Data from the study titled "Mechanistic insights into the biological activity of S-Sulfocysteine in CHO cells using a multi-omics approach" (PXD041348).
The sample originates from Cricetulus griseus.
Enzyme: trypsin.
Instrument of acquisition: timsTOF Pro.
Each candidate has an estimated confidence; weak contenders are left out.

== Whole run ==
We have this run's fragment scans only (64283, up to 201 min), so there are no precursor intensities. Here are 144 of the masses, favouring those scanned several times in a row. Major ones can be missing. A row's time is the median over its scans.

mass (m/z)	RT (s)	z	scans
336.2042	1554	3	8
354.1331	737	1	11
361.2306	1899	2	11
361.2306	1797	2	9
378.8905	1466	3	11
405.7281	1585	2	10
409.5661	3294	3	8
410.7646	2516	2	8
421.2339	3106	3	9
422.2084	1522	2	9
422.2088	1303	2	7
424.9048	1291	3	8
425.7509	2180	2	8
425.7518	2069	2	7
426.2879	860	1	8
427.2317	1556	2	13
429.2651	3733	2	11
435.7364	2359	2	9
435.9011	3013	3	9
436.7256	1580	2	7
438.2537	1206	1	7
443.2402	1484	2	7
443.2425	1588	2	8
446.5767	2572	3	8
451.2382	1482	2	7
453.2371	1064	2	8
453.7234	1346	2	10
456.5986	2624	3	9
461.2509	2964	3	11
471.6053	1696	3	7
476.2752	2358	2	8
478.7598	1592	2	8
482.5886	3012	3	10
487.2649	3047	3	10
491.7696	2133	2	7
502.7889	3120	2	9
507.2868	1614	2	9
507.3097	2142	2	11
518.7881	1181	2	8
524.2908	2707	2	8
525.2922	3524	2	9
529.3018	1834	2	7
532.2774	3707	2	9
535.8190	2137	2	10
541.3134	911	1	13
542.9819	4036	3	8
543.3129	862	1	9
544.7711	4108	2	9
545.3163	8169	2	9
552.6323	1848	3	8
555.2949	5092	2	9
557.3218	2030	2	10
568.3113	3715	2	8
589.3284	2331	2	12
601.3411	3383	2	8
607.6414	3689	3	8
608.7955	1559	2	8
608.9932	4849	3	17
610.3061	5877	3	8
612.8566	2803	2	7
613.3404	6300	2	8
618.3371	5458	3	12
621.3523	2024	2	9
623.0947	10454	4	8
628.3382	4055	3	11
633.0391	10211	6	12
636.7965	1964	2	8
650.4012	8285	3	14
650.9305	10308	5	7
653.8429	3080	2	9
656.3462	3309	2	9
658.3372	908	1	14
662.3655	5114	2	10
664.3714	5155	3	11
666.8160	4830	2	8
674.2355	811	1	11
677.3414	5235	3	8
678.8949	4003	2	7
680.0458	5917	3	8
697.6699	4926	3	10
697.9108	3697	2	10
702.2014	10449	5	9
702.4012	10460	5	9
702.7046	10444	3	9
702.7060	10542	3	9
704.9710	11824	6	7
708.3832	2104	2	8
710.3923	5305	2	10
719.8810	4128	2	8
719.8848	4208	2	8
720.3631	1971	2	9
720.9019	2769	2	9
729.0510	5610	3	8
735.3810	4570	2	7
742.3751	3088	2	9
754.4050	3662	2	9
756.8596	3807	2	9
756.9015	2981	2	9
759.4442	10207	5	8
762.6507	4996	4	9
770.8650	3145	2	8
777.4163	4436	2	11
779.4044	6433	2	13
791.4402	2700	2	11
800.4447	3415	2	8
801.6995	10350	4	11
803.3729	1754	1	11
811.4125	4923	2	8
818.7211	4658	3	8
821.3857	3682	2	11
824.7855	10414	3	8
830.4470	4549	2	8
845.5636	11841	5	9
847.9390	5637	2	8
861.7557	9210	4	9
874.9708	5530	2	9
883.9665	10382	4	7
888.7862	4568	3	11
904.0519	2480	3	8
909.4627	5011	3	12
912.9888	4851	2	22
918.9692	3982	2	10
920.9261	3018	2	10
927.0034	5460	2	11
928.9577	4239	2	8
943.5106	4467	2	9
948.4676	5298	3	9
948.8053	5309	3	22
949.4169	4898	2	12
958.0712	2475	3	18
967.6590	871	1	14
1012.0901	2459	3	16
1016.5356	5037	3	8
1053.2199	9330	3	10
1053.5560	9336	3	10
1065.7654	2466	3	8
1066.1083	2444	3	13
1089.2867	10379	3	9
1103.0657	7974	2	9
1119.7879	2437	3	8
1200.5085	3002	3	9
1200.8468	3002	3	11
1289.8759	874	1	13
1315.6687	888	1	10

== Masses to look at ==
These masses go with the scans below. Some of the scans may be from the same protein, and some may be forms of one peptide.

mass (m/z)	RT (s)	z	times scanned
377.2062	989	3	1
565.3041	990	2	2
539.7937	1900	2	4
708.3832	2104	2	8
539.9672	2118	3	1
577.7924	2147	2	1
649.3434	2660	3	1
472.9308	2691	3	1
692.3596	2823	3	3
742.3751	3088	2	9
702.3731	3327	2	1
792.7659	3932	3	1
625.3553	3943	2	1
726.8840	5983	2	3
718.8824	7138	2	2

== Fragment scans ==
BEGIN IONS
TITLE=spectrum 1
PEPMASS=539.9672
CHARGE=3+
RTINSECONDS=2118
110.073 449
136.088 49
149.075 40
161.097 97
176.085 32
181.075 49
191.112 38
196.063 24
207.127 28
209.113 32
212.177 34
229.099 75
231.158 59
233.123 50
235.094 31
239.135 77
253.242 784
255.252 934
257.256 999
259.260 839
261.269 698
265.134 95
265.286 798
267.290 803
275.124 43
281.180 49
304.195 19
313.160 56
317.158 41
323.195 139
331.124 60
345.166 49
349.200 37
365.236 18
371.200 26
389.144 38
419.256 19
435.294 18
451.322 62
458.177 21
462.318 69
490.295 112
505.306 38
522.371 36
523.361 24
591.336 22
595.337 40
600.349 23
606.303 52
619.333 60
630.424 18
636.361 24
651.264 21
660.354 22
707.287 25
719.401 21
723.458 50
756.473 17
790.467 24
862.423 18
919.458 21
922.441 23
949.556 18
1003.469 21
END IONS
Peptide: [TMTpro]-GGAEQDPHAK[TMTpro], 25%; alternatively none of these, 75%
From: Thioredoxin domain-containing protein 5 (Txndc5, A0A8C2N4D5), if the peptide is right
Fragment ions: 110.073 is H immonium; 419.256 is b2; 451.322 is y1; 490.295 is b3; 619.333 is b4; 756.473 is y4; 862.423 is b6

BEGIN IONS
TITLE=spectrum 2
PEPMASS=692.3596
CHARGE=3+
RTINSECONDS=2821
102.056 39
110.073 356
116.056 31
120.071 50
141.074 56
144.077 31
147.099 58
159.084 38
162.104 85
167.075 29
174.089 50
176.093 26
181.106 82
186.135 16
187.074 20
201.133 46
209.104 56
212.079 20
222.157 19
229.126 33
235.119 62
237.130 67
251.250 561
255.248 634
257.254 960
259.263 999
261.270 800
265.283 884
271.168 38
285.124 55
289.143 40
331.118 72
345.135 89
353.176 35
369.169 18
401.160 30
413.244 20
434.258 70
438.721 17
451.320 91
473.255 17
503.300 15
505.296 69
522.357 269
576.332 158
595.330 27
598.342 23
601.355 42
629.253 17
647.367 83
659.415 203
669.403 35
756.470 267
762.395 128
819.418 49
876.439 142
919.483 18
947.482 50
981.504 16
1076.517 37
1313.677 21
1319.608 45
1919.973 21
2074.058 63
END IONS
Peptide: [TMTpro]-EAAADGGAEQDPHAK[TMTpro], 99%
From: Thioredoxin domain-containing protein 5 (Txndc5, A0A8C2N4D5)
Fragment ions: 102.056 is E immonium; 110.073 is H immonium; 434.258 is b1; 451.320 is y1; 505.296 is b2; 522.357 is y2; 576.332 is b3; 647.367 is b4; 659.415 is y3; 756.470 is y4; 762.395 is b5; 819.418 is b6; 876.439 is b7; 919.483 is a8; 947.482 is b8; 1076.517 is b9; 1313.677 is y10; 1319.608 is b11

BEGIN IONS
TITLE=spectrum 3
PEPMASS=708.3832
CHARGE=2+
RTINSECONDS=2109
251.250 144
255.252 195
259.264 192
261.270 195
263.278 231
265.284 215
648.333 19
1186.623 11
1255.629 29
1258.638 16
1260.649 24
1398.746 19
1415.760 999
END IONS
Peptide: [TMTpro]-GGNDESTK[TMTpro], 60%; alternatively none of these, 40%
From: Superoxide dismutase [Cu-Zn] (Sod1, A0A8C2MAH9), if the peptide is right
Fragment ions: 648.333 is b4; 1415.760 is precursor

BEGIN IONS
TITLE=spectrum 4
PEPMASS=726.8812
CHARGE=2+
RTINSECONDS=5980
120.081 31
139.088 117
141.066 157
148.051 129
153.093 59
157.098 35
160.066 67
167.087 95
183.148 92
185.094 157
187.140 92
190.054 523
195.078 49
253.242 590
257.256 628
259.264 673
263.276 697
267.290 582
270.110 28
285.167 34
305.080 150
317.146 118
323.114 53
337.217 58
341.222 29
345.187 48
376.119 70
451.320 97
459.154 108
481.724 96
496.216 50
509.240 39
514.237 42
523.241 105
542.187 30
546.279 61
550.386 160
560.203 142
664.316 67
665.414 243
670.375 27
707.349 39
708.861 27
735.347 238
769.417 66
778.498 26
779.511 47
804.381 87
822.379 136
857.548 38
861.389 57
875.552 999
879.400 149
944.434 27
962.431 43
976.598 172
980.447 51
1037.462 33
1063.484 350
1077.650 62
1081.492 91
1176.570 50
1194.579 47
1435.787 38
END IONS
Peptide: [Acetyl]-M[Oxidation]DATTPLDVK[TMTpro], 99%
From: Thiopurine S-methyltransferase (Tpmt, A0A8C2LC84)
Fragment ions: 190.054 is b1; 305.080 is b2; 376.119 is b3; 451.320 is y1; 459.154 is b4-H2O; 550.386 is y2; 560.203 is b5-H2O; 665.414 is y3; 778.498 is y4; 857.548 is y5-H2O; 875.552 is y5; 976.598 is y6; 1077.650 is y7

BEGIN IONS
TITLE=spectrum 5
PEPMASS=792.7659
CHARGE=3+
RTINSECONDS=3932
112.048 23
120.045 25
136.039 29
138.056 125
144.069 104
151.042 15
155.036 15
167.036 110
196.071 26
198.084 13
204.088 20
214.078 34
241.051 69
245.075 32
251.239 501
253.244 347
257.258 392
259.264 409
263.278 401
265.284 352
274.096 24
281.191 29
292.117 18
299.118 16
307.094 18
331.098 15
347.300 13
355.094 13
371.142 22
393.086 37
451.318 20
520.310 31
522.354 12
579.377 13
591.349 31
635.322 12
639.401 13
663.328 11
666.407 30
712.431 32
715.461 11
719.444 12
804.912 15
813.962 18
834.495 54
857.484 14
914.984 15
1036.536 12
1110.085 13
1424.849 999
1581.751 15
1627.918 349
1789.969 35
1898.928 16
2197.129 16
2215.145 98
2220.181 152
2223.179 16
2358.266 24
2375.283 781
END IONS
Peptide: [TMTpro]-QDDLGK[TMTpro]GGNDESTK[TMTpro], 90%
From: Superoxide dismutase [Cu-Zn] (Sod1, A0A8C2MAH9)
Fragment ions: 451.318 is y1; 520.310 is a2; 635.322 is a3; 639.401 is y3; 663.328 is b3; 804.912 is b10²⁺; 857.484 is y11²⁺; 914.984 is y12²⁺; 1036.536 is y7-H2O

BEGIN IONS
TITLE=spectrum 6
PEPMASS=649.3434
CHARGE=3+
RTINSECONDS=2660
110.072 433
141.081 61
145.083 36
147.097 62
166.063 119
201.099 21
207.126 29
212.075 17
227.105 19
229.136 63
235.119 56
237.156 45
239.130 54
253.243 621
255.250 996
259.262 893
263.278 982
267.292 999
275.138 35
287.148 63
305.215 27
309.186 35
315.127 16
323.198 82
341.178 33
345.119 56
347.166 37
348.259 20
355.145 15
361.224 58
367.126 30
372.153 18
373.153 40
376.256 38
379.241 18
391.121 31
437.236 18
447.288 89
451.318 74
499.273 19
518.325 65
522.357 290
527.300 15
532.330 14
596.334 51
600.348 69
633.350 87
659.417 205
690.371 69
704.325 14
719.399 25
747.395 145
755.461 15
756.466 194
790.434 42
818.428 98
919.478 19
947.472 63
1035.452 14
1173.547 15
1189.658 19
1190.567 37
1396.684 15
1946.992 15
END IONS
Compared with scan 2, this peptide measures about 129.05 Da lighter. Shared peaks include scan 2's y1, y2, y3 and y4. Moved by the same mass: scan 2's b2 to 376.256 (b1 here), b3 to 447.288 (b2 here), b4 to 518.325 (b3 here), b5 to 633.350 (b4 here), b6 to 690.371 (b5 here).
Peptide: [TMTpro]-AAADGGAEQDPHAK[TMTpro], 99%
From: Thioredoxin domain-containing protein 5 (Txndc5, A0A8C2N4D5)
Fragment ions: 110.072 is H immonium; 305.215 is tag ion; 315.127 is int. AADG; 348.259 is a1; 376.256 is b1; 447.288 is b2; 451.318 is y1; 518.325 is b3; 522.357 is y2; 633.350 is b4; 659.417 is y3; 690.371 is b5; 704.325 is b12-NH3²⁺; 719.399 is a6; 747.395 is b6; 756.466 is y4; 790.434 is a7; 818.428 is b7; 919.478 is a8; 947.472 is b8; 1173.547 is b10-NH3; 1190.567 is b10

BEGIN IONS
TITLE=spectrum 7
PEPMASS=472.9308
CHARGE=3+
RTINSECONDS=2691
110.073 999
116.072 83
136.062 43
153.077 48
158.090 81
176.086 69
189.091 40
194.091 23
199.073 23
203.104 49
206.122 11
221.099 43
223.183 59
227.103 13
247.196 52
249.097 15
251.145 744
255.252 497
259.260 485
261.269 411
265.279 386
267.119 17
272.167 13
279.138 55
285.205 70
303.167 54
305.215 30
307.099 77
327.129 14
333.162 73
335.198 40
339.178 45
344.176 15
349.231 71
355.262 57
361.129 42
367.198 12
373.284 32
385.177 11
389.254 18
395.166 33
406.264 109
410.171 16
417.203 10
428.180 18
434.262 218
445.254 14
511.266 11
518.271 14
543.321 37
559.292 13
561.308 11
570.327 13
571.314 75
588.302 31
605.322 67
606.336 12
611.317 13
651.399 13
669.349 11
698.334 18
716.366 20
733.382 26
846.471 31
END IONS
Peptide: [TMTpro]-EHLQSETIR, 95%
From: Lysine rich nucleolar protein 1 (A0A8C2MVE3)
Fragment ions: 110.073 is H immonium; 158.090 is y1-NH3; 303.167 is y5²⁺; 305.215 is tag ion; 367.198 is y6²⁺; 389.254 is y3; 406.264 is a1; 434.262 is b1; 543.321 is a2; 571.314 is b2; 588.302 is y5-NH3; 605.322 is y5; 716.366 is y6-NH3; 733.382 is y6; 846.471 is y7

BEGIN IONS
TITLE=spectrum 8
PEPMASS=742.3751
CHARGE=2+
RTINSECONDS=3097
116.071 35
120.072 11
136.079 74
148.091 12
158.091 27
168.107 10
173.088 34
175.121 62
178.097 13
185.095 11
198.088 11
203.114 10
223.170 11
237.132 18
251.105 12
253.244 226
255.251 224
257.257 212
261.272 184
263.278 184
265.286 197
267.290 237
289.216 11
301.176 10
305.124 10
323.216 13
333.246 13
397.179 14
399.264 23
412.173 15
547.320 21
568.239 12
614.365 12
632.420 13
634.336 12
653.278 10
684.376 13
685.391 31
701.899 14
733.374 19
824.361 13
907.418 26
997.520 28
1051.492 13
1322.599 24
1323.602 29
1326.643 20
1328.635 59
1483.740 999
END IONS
Peptide: [TMTpro]-QNLQQDYDR, 90%
From: Lysine rich nucleolar protein 1 (A0A8C2MVE3)
Fragment ions: 136.079 is Y immonium; 158.091 is y1-NH3; 175.121 is y1; 547.320 is b2; 568.239 is y4; 733.374 is precursor-H2O²⁺; 824.361 is y6; 1051.492 is y8

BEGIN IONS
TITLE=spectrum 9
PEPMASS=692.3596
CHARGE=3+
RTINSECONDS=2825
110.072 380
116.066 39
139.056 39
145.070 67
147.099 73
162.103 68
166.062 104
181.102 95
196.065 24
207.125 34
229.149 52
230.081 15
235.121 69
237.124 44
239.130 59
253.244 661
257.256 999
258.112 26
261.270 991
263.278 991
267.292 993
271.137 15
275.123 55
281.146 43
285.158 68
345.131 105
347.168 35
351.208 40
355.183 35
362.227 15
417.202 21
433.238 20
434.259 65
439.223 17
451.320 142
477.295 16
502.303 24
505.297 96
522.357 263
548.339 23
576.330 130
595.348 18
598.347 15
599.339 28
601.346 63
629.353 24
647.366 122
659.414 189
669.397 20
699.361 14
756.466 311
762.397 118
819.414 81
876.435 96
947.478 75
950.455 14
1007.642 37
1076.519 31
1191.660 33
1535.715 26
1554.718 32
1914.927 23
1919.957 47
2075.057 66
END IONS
The same precursor as scan 2 and at about the same time. Recurring here: that scan's b6, b7, b8, b9, y1, y2, y3 and y4.
Peptide: [TMTpro]-EAAADGGAEQDPHAK[TMTpro], 99%
From: Thioredoxin domain-containing protein 5 (Txndc5, A0A8C2N4D5)
Fragment ions: 110.072 is H immonium; 434.259 is b1; 451.320 is y1; 477.295 is a2; 505.297 is b2; 522.357 is y2; 548.339 is a3; 576.330 is b3; 629.353 is b4-H2O; 647.366 is b4; 659.414 is y3; 756.466 is y4; 762.397 is b5; 819.414 is b6; 876.435 is b7; 947.478 is b8; 1076.519 is b9; 1535.715 is b13-H2O; 2075.057 is precursor

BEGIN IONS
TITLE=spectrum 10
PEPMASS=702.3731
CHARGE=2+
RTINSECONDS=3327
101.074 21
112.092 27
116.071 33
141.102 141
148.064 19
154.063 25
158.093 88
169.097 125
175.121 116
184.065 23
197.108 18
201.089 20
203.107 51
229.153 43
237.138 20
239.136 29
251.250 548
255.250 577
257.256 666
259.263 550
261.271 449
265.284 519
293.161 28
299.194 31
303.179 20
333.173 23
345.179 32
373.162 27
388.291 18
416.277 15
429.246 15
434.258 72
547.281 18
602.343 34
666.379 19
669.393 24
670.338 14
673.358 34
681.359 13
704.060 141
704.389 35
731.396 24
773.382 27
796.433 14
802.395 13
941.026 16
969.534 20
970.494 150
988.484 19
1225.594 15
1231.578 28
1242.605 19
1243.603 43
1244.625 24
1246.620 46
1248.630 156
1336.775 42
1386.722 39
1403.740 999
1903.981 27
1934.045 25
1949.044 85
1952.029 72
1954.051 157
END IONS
Peptide: [TMTpro]-EPAEQELQR, 90%
From: Retinitis pigmentosa 9 protein isoform X3 (Rp9, A0A9J7JM63)
Fragment ions: 158.093 is y1-NH3; 175.121 is y1; 303.179 is y2; 434.258 is b1; 602.343 is b3; 673.358 is y5; 731.396 is b4; 802.395 is y6; 970.494 is y8; 988.484 is b6; 1403.740 is precursor

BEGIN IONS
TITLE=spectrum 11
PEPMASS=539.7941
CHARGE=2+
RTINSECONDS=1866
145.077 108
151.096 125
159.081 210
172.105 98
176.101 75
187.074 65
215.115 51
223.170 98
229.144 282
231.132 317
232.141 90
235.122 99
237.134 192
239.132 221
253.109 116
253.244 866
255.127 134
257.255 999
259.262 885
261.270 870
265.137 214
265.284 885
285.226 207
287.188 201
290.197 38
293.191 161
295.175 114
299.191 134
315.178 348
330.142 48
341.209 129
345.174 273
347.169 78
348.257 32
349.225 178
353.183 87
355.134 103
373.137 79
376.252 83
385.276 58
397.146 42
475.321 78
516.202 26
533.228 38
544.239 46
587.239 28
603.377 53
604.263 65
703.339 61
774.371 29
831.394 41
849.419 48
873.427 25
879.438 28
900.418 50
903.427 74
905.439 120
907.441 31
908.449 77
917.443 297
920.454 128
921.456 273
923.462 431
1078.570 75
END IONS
Peptide: [TMTpro]-AVAGEDGR, 85%; alternatively none of these, 15%
From: Heterogeneous nuclear ribonucleoprotein C (Hnrnpc, A0A061IJX8)
Fragment ions: 215.115 is y2-NH3; 232.141 is y2; 330.142 is y3-NH3; 347.169 is y3; 348.257 is a1; 376.252 is b1; 475.321 is b2; 516.202 is y5-NH3; 533.228 is y5; 587.239 is y6-NH3; 603.377 is b4; 604.263 is y6; 703.339 is y7

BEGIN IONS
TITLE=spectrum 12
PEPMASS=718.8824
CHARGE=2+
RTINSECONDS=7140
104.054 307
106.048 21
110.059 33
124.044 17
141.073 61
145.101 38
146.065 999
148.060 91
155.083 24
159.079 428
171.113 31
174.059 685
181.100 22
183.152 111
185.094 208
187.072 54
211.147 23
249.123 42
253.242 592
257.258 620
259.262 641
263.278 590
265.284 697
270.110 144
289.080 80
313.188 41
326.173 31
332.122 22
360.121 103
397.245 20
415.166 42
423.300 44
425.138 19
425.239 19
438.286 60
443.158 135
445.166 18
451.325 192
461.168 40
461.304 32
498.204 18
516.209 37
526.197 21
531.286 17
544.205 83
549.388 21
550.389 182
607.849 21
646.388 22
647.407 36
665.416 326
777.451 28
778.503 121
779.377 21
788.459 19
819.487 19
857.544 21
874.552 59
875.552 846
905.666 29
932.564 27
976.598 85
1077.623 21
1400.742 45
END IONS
Relative to scan 4, this peptide measures about 16.00 Da lighter. Recurring here: that scan's y1, y2, y3, y4, y5 and y6. Moved by the same mass: scan 4's b1 to 174.059, b2 to 289.080, b3 to 360.121.
Peptide: [Acetyl]-MDATTPLDVK[TMTpro], 99%
From: Thiopurine S-methyltransferase (Tpmt, A0A8C2LC84)
Fragment ions: 104.054 is M immonium; 146.065 is a1; 174.059 is b1; 187.072 is int. DA; 289.080 is b2; 326.173 is int. PLD; 332.122 is a3; 360.121 is b3; 425.239 is int. PLDV; 438.286 is y5²⁺; 443.158 is b4-H2O; 451.325 is y1; 461.168 is b4; 544.205 is b5-H2O; 550.389 is y2; 647.407 is y3-H2O; 665.416 is y3; 778.503 is y4; 857.544 is y5-H2O; 875.552 is y5; 976.598 is y6

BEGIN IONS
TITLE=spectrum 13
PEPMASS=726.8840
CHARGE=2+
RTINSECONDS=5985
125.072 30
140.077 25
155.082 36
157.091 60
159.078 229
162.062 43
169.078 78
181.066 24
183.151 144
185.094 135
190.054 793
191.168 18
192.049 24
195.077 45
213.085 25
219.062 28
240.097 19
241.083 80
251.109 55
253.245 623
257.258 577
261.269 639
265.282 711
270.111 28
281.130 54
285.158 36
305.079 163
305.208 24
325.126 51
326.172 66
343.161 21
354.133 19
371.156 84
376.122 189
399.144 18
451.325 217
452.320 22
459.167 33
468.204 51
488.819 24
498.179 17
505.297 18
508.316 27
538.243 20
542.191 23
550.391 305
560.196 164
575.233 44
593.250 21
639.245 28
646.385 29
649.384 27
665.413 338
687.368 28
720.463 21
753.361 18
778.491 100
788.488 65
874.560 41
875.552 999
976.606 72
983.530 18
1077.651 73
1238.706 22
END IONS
The same precursor as scan 4 and at about the same time. Shared peaks include scan 4's b3, y1, y2, y3, y4, y5, y6 and y7.
Peptide: [Acetyl]-M[Oxidation]DATTPLDVK[TMTpro], 99%
From: Thiopurine S-methyltransferase (Tpmt, A0A8C2LC84)
Fragment ions: 190.054 is b1; 241.083 is b2-CH4SO; 305.079 is b2; 326.172 is int. PLD; 376.122 is b3; 451.325 is y1; 550.391 is y2; 560.196 is b5-H2O; 665.413 is y3; 778.491 is y4; 875.552 is y5; 976.606 is y6; 1077.651 is y7

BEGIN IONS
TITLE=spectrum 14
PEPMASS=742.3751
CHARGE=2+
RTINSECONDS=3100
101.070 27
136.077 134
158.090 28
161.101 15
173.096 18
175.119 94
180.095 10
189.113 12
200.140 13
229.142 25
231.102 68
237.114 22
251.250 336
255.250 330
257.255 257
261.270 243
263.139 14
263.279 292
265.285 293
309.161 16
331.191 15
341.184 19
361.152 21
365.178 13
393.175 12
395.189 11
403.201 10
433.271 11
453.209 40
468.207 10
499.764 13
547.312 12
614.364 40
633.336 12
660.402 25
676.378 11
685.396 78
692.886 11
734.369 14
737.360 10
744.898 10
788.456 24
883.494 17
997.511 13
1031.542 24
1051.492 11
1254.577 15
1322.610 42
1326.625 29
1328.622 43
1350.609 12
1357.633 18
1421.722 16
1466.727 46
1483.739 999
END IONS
The same precursor as scan 8 and at about the same time. The peaks in common include scan 8's b2, y1 and y8.
Peptide: [TMTpro]-QNLQQDYDR, 90%
From: Lysine rich nucleolar protein 1 (A0A8C2MVE3)
Fragment ions: 101.070 is Q immonium; 136.077 is Y immonium; 158.090 is y1-NH3; 175.119 is y1; 433.271 is b1; 453.209 is y3; 547.312 is b2; 660.402 is b3; 788.456 is b4; 1031.542 is b6; 1051.492 is y8; 1483.739 is precursor

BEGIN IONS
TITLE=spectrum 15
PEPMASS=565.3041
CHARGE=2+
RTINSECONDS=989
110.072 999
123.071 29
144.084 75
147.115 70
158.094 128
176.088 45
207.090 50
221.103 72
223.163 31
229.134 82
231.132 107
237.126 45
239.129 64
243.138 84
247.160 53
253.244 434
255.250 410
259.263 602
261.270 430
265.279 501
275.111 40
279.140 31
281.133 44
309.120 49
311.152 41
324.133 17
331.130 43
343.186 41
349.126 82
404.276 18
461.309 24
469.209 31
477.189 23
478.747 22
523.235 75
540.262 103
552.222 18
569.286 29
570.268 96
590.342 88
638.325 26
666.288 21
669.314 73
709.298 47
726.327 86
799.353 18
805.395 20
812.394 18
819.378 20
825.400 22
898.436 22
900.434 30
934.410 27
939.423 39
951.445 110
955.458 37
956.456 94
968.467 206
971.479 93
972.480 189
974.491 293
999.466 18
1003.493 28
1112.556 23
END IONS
Peptide: [TMTpro]-VGEHNGGR, 85%; alternatively none of these, 15%
From: Thioredoxin domain-containing protein 5 (Txndc5, A0A8C2N4D5)
Fragment ions: 110.072 is H immonium; 158.094 is y1-NH3; 404.276 is b1; 461.309 is b2; 523.235 is y5-NH3; 540.262 is y5; 590.342 is b3; 669.314 is y6; 709.298 is y7-NH3; 726.327 is y7

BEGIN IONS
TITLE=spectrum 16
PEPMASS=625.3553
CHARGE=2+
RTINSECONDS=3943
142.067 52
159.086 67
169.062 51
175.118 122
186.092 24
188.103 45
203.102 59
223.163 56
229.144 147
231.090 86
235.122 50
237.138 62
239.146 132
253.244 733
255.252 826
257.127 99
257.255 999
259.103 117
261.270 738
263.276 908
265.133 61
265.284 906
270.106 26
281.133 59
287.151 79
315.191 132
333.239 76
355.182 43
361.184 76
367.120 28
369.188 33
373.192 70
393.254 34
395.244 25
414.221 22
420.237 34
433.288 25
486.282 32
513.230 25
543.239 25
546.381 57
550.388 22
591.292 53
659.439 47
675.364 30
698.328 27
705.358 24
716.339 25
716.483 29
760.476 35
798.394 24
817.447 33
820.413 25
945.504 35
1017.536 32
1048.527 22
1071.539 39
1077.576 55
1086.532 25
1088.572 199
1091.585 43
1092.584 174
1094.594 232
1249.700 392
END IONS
Peptide: [TMTpro]-QILTEGER, 90%
From: Protein RFT1 homolog (Rft1, A0A8C2QDF7)
Fragment ions: 175.118 is y1; 361.184 is y3; 659.439 is b3; 760.476 is b4; 817.447 is y7; 1249.700 is precursor

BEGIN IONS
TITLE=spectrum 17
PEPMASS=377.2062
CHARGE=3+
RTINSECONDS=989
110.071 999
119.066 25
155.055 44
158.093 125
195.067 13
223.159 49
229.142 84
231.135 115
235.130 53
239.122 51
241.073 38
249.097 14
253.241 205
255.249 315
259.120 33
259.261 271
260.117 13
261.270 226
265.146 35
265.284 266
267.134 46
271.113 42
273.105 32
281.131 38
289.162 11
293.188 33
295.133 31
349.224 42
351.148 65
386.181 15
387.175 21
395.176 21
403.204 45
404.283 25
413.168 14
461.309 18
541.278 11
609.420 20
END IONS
Peptide: [TMTpro]-VGEHNGGR, 98%
From: Thioredoxin domain-containing protein 5 (Txndc5, A0A8C2N4D5)
Fragment ions: 110.071 is H immonium; 158.093 is y1-NH3; 289.162 is y3; 386.181 is y4-NH3; 403.204 is y4; 404.283 is b1; 461.309 is b2

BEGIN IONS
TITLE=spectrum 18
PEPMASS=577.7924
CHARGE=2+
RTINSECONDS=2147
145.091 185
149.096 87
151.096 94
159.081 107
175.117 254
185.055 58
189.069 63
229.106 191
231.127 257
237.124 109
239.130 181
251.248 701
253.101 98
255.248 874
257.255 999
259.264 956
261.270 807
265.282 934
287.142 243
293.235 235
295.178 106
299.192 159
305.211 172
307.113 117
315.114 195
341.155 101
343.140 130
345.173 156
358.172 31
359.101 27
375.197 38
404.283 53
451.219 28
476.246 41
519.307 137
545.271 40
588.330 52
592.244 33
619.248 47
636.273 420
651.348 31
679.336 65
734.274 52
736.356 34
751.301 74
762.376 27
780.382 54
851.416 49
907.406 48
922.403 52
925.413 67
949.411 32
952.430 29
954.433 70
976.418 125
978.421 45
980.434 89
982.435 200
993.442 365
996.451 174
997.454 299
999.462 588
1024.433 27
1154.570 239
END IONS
Peptide: [TMTpro]-VDC[Carbamidomethyl]TAER, 90%
From: Thioredoxin domain-containing protein 5 (Txndc5, A0A8C2N4D5)
Fragment ions: 175.117 is y1; 305.211 is tag ion; 358.172 is y3-NH3; 375.197 is y3; 404.283 is b1; 476.246 is y4; 519.307 is b2; 619.248 is y5-NH3; 636.273 is y5; 651.348 is a3; 679.336 is b3; 734.274 is y6-NH3; 751.301 is y6; 762.376 is b4-H2O; 780.382 is b4; 851.416 is b5; 1154.570 is precursor

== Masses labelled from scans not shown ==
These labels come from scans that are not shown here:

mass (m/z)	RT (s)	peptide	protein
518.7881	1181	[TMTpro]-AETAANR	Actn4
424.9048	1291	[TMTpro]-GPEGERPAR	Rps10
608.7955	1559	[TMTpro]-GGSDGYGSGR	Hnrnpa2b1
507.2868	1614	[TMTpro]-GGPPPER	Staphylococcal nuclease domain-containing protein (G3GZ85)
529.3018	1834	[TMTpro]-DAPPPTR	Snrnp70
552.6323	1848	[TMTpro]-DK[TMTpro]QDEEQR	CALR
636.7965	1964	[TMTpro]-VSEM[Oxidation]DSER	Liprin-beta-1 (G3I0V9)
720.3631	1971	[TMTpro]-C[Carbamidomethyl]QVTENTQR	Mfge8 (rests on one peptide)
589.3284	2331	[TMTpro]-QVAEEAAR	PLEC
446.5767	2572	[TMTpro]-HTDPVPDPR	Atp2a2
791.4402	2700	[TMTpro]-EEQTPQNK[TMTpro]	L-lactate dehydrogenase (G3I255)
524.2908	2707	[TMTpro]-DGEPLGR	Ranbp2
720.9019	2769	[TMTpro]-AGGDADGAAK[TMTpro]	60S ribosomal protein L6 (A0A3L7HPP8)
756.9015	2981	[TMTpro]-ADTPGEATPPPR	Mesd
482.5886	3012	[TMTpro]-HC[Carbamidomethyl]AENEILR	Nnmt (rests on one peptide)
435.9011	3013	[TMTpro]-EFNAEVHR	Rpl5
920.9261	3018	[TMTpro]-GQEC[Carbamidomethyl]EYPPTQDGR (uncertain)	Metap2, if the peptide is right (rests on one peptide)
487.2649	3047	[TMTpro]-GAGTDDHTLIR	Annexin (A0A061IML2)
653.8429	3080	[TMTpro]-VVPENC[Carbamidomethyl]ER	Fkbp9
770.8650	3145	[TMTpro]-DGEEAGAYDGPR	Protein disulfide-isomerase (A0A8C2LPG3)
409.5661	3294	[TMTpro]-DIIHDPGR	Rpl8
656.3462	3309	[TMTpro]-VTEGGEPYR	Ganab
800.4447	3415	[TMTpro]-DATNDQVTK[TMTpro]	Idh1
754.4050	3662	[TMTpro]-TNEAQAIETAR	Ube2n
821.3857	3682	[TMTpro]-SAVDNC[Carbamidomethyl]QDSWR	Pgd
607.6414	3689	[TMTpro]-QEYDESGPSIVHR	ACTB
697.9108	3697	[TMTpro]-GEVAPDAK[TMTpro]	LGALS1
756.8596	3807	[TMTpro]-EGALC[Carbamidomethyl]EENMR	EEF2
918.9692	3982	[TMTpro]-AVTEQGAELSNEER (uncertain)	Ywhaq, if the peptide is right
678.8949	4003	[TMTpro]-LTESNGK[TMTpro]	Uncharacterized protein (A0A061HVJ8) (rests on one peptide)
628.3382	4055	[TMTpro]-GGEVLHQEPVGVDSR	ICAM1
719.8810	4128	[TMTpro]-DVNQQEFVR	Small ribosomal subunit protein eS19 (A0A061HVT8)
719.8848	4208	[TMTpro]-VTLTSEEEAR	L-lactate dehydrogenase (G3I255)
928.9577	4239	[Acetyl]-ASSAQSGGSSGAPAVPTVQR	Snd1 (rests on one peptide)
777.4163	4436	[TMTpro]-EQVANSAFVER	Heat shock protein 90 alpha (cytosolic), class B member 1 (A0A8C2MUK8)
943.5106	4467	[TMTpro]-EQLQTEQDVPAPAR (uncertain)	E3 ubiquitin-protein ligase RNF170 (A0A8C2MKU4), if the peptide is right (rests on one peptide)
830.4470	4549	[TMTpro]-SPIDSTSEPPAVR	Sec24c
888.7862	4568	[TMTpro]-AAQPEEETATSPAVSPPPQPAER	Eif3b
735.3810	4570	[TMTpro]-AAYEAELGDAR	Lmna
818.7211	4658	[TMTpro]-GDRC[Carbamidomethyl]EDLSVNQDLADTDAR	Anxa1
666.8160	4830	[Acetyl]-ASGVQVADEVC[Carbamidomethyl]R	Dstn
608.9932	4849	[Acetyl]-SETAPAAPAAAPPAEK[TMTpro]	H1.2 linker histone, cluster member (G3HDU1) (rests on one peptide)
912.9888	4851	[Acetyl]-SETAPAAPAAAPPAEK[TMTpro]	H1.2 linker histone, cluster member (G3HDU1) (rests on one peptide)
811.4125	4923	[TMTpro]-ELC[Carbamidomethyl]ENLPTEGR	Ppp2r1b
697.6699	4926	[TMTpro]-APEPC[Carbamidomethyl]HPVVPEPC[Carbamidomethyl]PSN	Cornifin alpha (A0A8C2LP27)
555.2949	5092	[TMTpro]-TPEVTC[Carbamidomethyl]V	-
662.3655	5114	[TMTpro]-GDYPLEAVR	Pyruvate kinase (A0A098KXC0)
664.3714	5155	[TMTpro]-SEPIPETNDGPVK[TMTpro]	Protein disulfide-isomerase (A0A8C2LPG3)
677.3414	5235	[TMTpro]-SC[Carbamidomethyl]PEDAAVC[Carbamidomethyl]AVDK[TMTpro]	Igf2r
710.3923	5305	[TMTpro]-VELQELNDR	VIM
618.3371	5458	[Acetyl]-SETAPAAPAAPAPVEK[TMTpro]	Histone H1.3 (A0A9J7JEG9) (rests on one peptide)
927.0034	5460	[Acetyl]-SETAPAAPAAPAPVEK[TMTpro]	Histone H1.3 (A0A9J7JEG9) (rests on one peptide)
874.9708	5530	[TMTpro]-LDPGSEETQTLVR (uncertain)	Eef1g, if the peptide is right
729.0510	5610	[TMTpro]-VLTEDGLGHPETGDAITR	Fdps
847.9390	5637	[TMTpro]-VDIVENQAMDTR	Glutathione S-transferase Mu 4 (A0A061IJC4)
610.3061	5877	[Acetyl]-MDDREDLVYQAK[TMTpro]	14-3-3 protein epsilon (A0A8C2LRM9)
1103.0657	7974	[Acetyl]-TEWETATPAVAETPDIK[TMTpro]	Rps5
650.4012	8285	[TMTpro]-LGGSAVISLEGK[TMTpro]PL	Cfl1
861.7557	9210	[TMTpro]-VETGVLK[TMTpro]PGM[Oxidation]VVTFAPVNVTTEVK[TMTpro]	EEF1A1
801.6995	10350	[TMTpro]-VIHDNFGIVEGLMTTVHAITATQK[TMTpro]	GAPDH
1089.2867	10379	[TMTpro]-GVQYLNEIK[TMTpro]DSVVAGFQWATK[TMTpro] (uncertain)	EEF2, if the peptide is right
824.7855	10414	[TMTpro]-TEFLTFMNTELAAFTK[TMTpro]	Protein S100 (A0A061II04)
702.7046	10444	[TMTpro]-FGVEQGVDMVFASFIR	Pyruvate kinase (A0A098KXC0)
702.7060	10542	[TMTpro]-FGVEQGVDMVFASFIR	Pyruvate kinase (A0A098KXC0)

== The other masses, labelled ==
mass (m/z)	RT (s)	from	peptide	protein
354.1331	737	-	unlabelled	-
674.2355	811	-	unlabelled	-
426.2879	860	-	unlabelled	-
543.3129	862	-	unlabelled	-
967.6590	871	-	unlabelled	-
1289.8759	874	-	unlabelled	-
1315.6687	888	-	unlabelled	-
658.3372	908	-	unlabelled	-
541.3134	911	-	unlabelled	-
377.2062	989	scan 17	[TMTpro]-VGEHNGGR	Txndc5
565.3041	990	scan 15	[TMTpro]-VGEHNGGR	Txndc5
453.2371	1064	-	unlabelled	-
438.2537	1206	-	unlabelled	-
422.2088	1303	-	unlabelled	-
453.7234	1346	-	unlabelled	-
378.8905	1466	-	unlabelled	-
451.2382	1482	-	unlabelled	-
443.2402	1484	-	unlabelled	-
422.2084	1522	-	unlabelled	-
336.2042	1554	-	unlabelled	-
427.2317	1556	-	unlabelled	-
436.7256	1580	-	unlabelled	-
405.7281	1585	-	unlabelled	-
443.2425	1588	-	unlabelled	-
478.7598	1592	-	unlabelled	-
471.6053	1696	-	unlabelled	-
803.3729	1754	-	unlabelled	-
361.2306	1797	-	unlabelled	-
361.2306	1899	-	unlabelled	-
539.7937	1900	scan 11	[TMTpro]-AVAGEDGR	Hnrnpc
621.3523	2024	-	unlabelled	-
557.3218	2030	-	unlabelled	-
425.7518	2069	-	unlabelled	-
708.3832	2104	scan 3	[TMTpro]-GGNDESTK[TMTpro] (uncertain)	Sod1, if the peptide is right
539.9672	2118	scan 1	[TMTpro]-GGAEQDPHAK[TMTpro] (only a guess)	Txndc5, if the peptide is right
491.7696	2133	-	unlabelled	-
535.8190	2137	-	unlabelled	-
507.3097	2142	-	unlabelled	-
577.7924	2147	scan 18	[TMTpro]-VDC[Carbamidomethyl]TAER	Txndc5
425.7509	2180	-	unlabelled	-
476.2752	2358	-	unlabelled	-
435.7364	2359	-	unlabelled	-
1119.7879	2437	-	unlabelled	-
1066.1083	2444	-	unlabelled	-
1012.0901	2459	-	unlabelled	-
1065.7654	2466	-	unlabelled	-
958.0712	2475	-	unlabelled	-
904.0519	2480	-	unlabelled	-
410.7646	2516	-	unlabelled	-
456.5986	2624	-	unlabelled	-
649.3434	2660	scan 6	[TMTpro]-AAADGGAEQDPHAK[TMTpro]	Txndc5
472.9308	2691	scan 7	[TMTpro]-EHLQSETIR	Lysine rich nucleolar protein 1 (A0A8C2MVE3)
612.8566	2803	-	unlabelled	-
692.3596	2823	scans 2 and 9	[TMTpro]-EAAADGGAEQDPHAK[TMTpro]	Txndc5
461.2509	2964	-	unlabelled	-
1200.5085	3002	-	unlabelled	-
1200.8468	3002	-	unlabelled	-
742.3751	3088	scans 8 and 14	[TMTpro]-QNLQQDYDR	Lysine rich nucleolar protein 1 (A0A8C2MVE3)
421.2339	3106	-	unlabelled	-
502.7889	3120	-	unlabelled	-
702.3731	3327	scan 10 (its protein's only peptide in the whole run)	[TMTpro]-EPAEQELQR	Rp9 (rests on one peptide)
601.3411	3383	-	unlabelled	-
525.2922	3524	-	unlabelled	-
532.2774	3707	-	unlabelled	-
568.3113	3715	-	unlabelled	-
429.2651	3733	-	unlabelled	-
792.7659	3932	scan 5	[TMTpro]-QDDLGK[TMTpro]GGNDESTK[TMTpro]	Sod1
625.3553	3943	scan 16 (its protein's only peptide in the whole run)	[TMTpro]-QILTEGER	Rft1 (rests on one peptide)
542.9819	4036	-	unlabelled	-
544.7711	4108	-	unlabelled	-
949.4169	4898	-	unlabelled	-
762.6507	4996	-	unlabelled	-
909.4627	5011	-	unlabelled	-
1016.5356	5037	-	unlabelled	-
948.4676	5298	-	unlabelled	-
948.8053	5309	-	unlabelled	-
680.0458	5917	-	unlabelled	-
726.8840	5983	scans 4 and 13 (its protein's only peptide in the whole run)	[Acetyl]-M[Oxidation]DATTPLDVK[TMTpro]	Tpmt (rests on one peptide)
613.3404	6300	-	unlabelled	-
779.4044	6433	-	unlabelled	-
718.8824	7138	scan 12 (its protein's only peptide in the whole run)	[Acetyl]-MDATTPLDVK[TMTpro]	Tpmt (rests on one peptide)
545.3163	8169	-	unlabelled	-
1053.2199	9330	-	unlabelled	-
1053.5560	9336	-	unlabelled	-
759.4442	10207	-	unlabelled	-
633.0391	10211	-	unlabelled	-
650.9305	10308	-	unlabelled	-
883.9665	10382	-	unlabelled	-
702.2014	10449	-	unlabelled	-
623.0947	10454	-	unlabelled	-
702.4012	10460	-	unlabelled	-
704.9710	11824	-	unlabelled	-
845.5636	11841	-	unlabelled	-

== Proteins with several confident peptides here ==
- Scans 2, 6, 9, 15, 17 and 18: 4 peptides of Thioredoxin domain-containing protein 5 (Txndc5, A0A8C2N4D5). These scans cover residues 35-49, 364-370 and 393-400 of its 417 residues. Scan 1 may belong here too.
- Scans 7, 8 and 14: 2 peptides of Lysine rich nucleolar protein 1 (A0A8C2MVE3). These scans cover residues 140-148 and 473-481 of its 517 residues.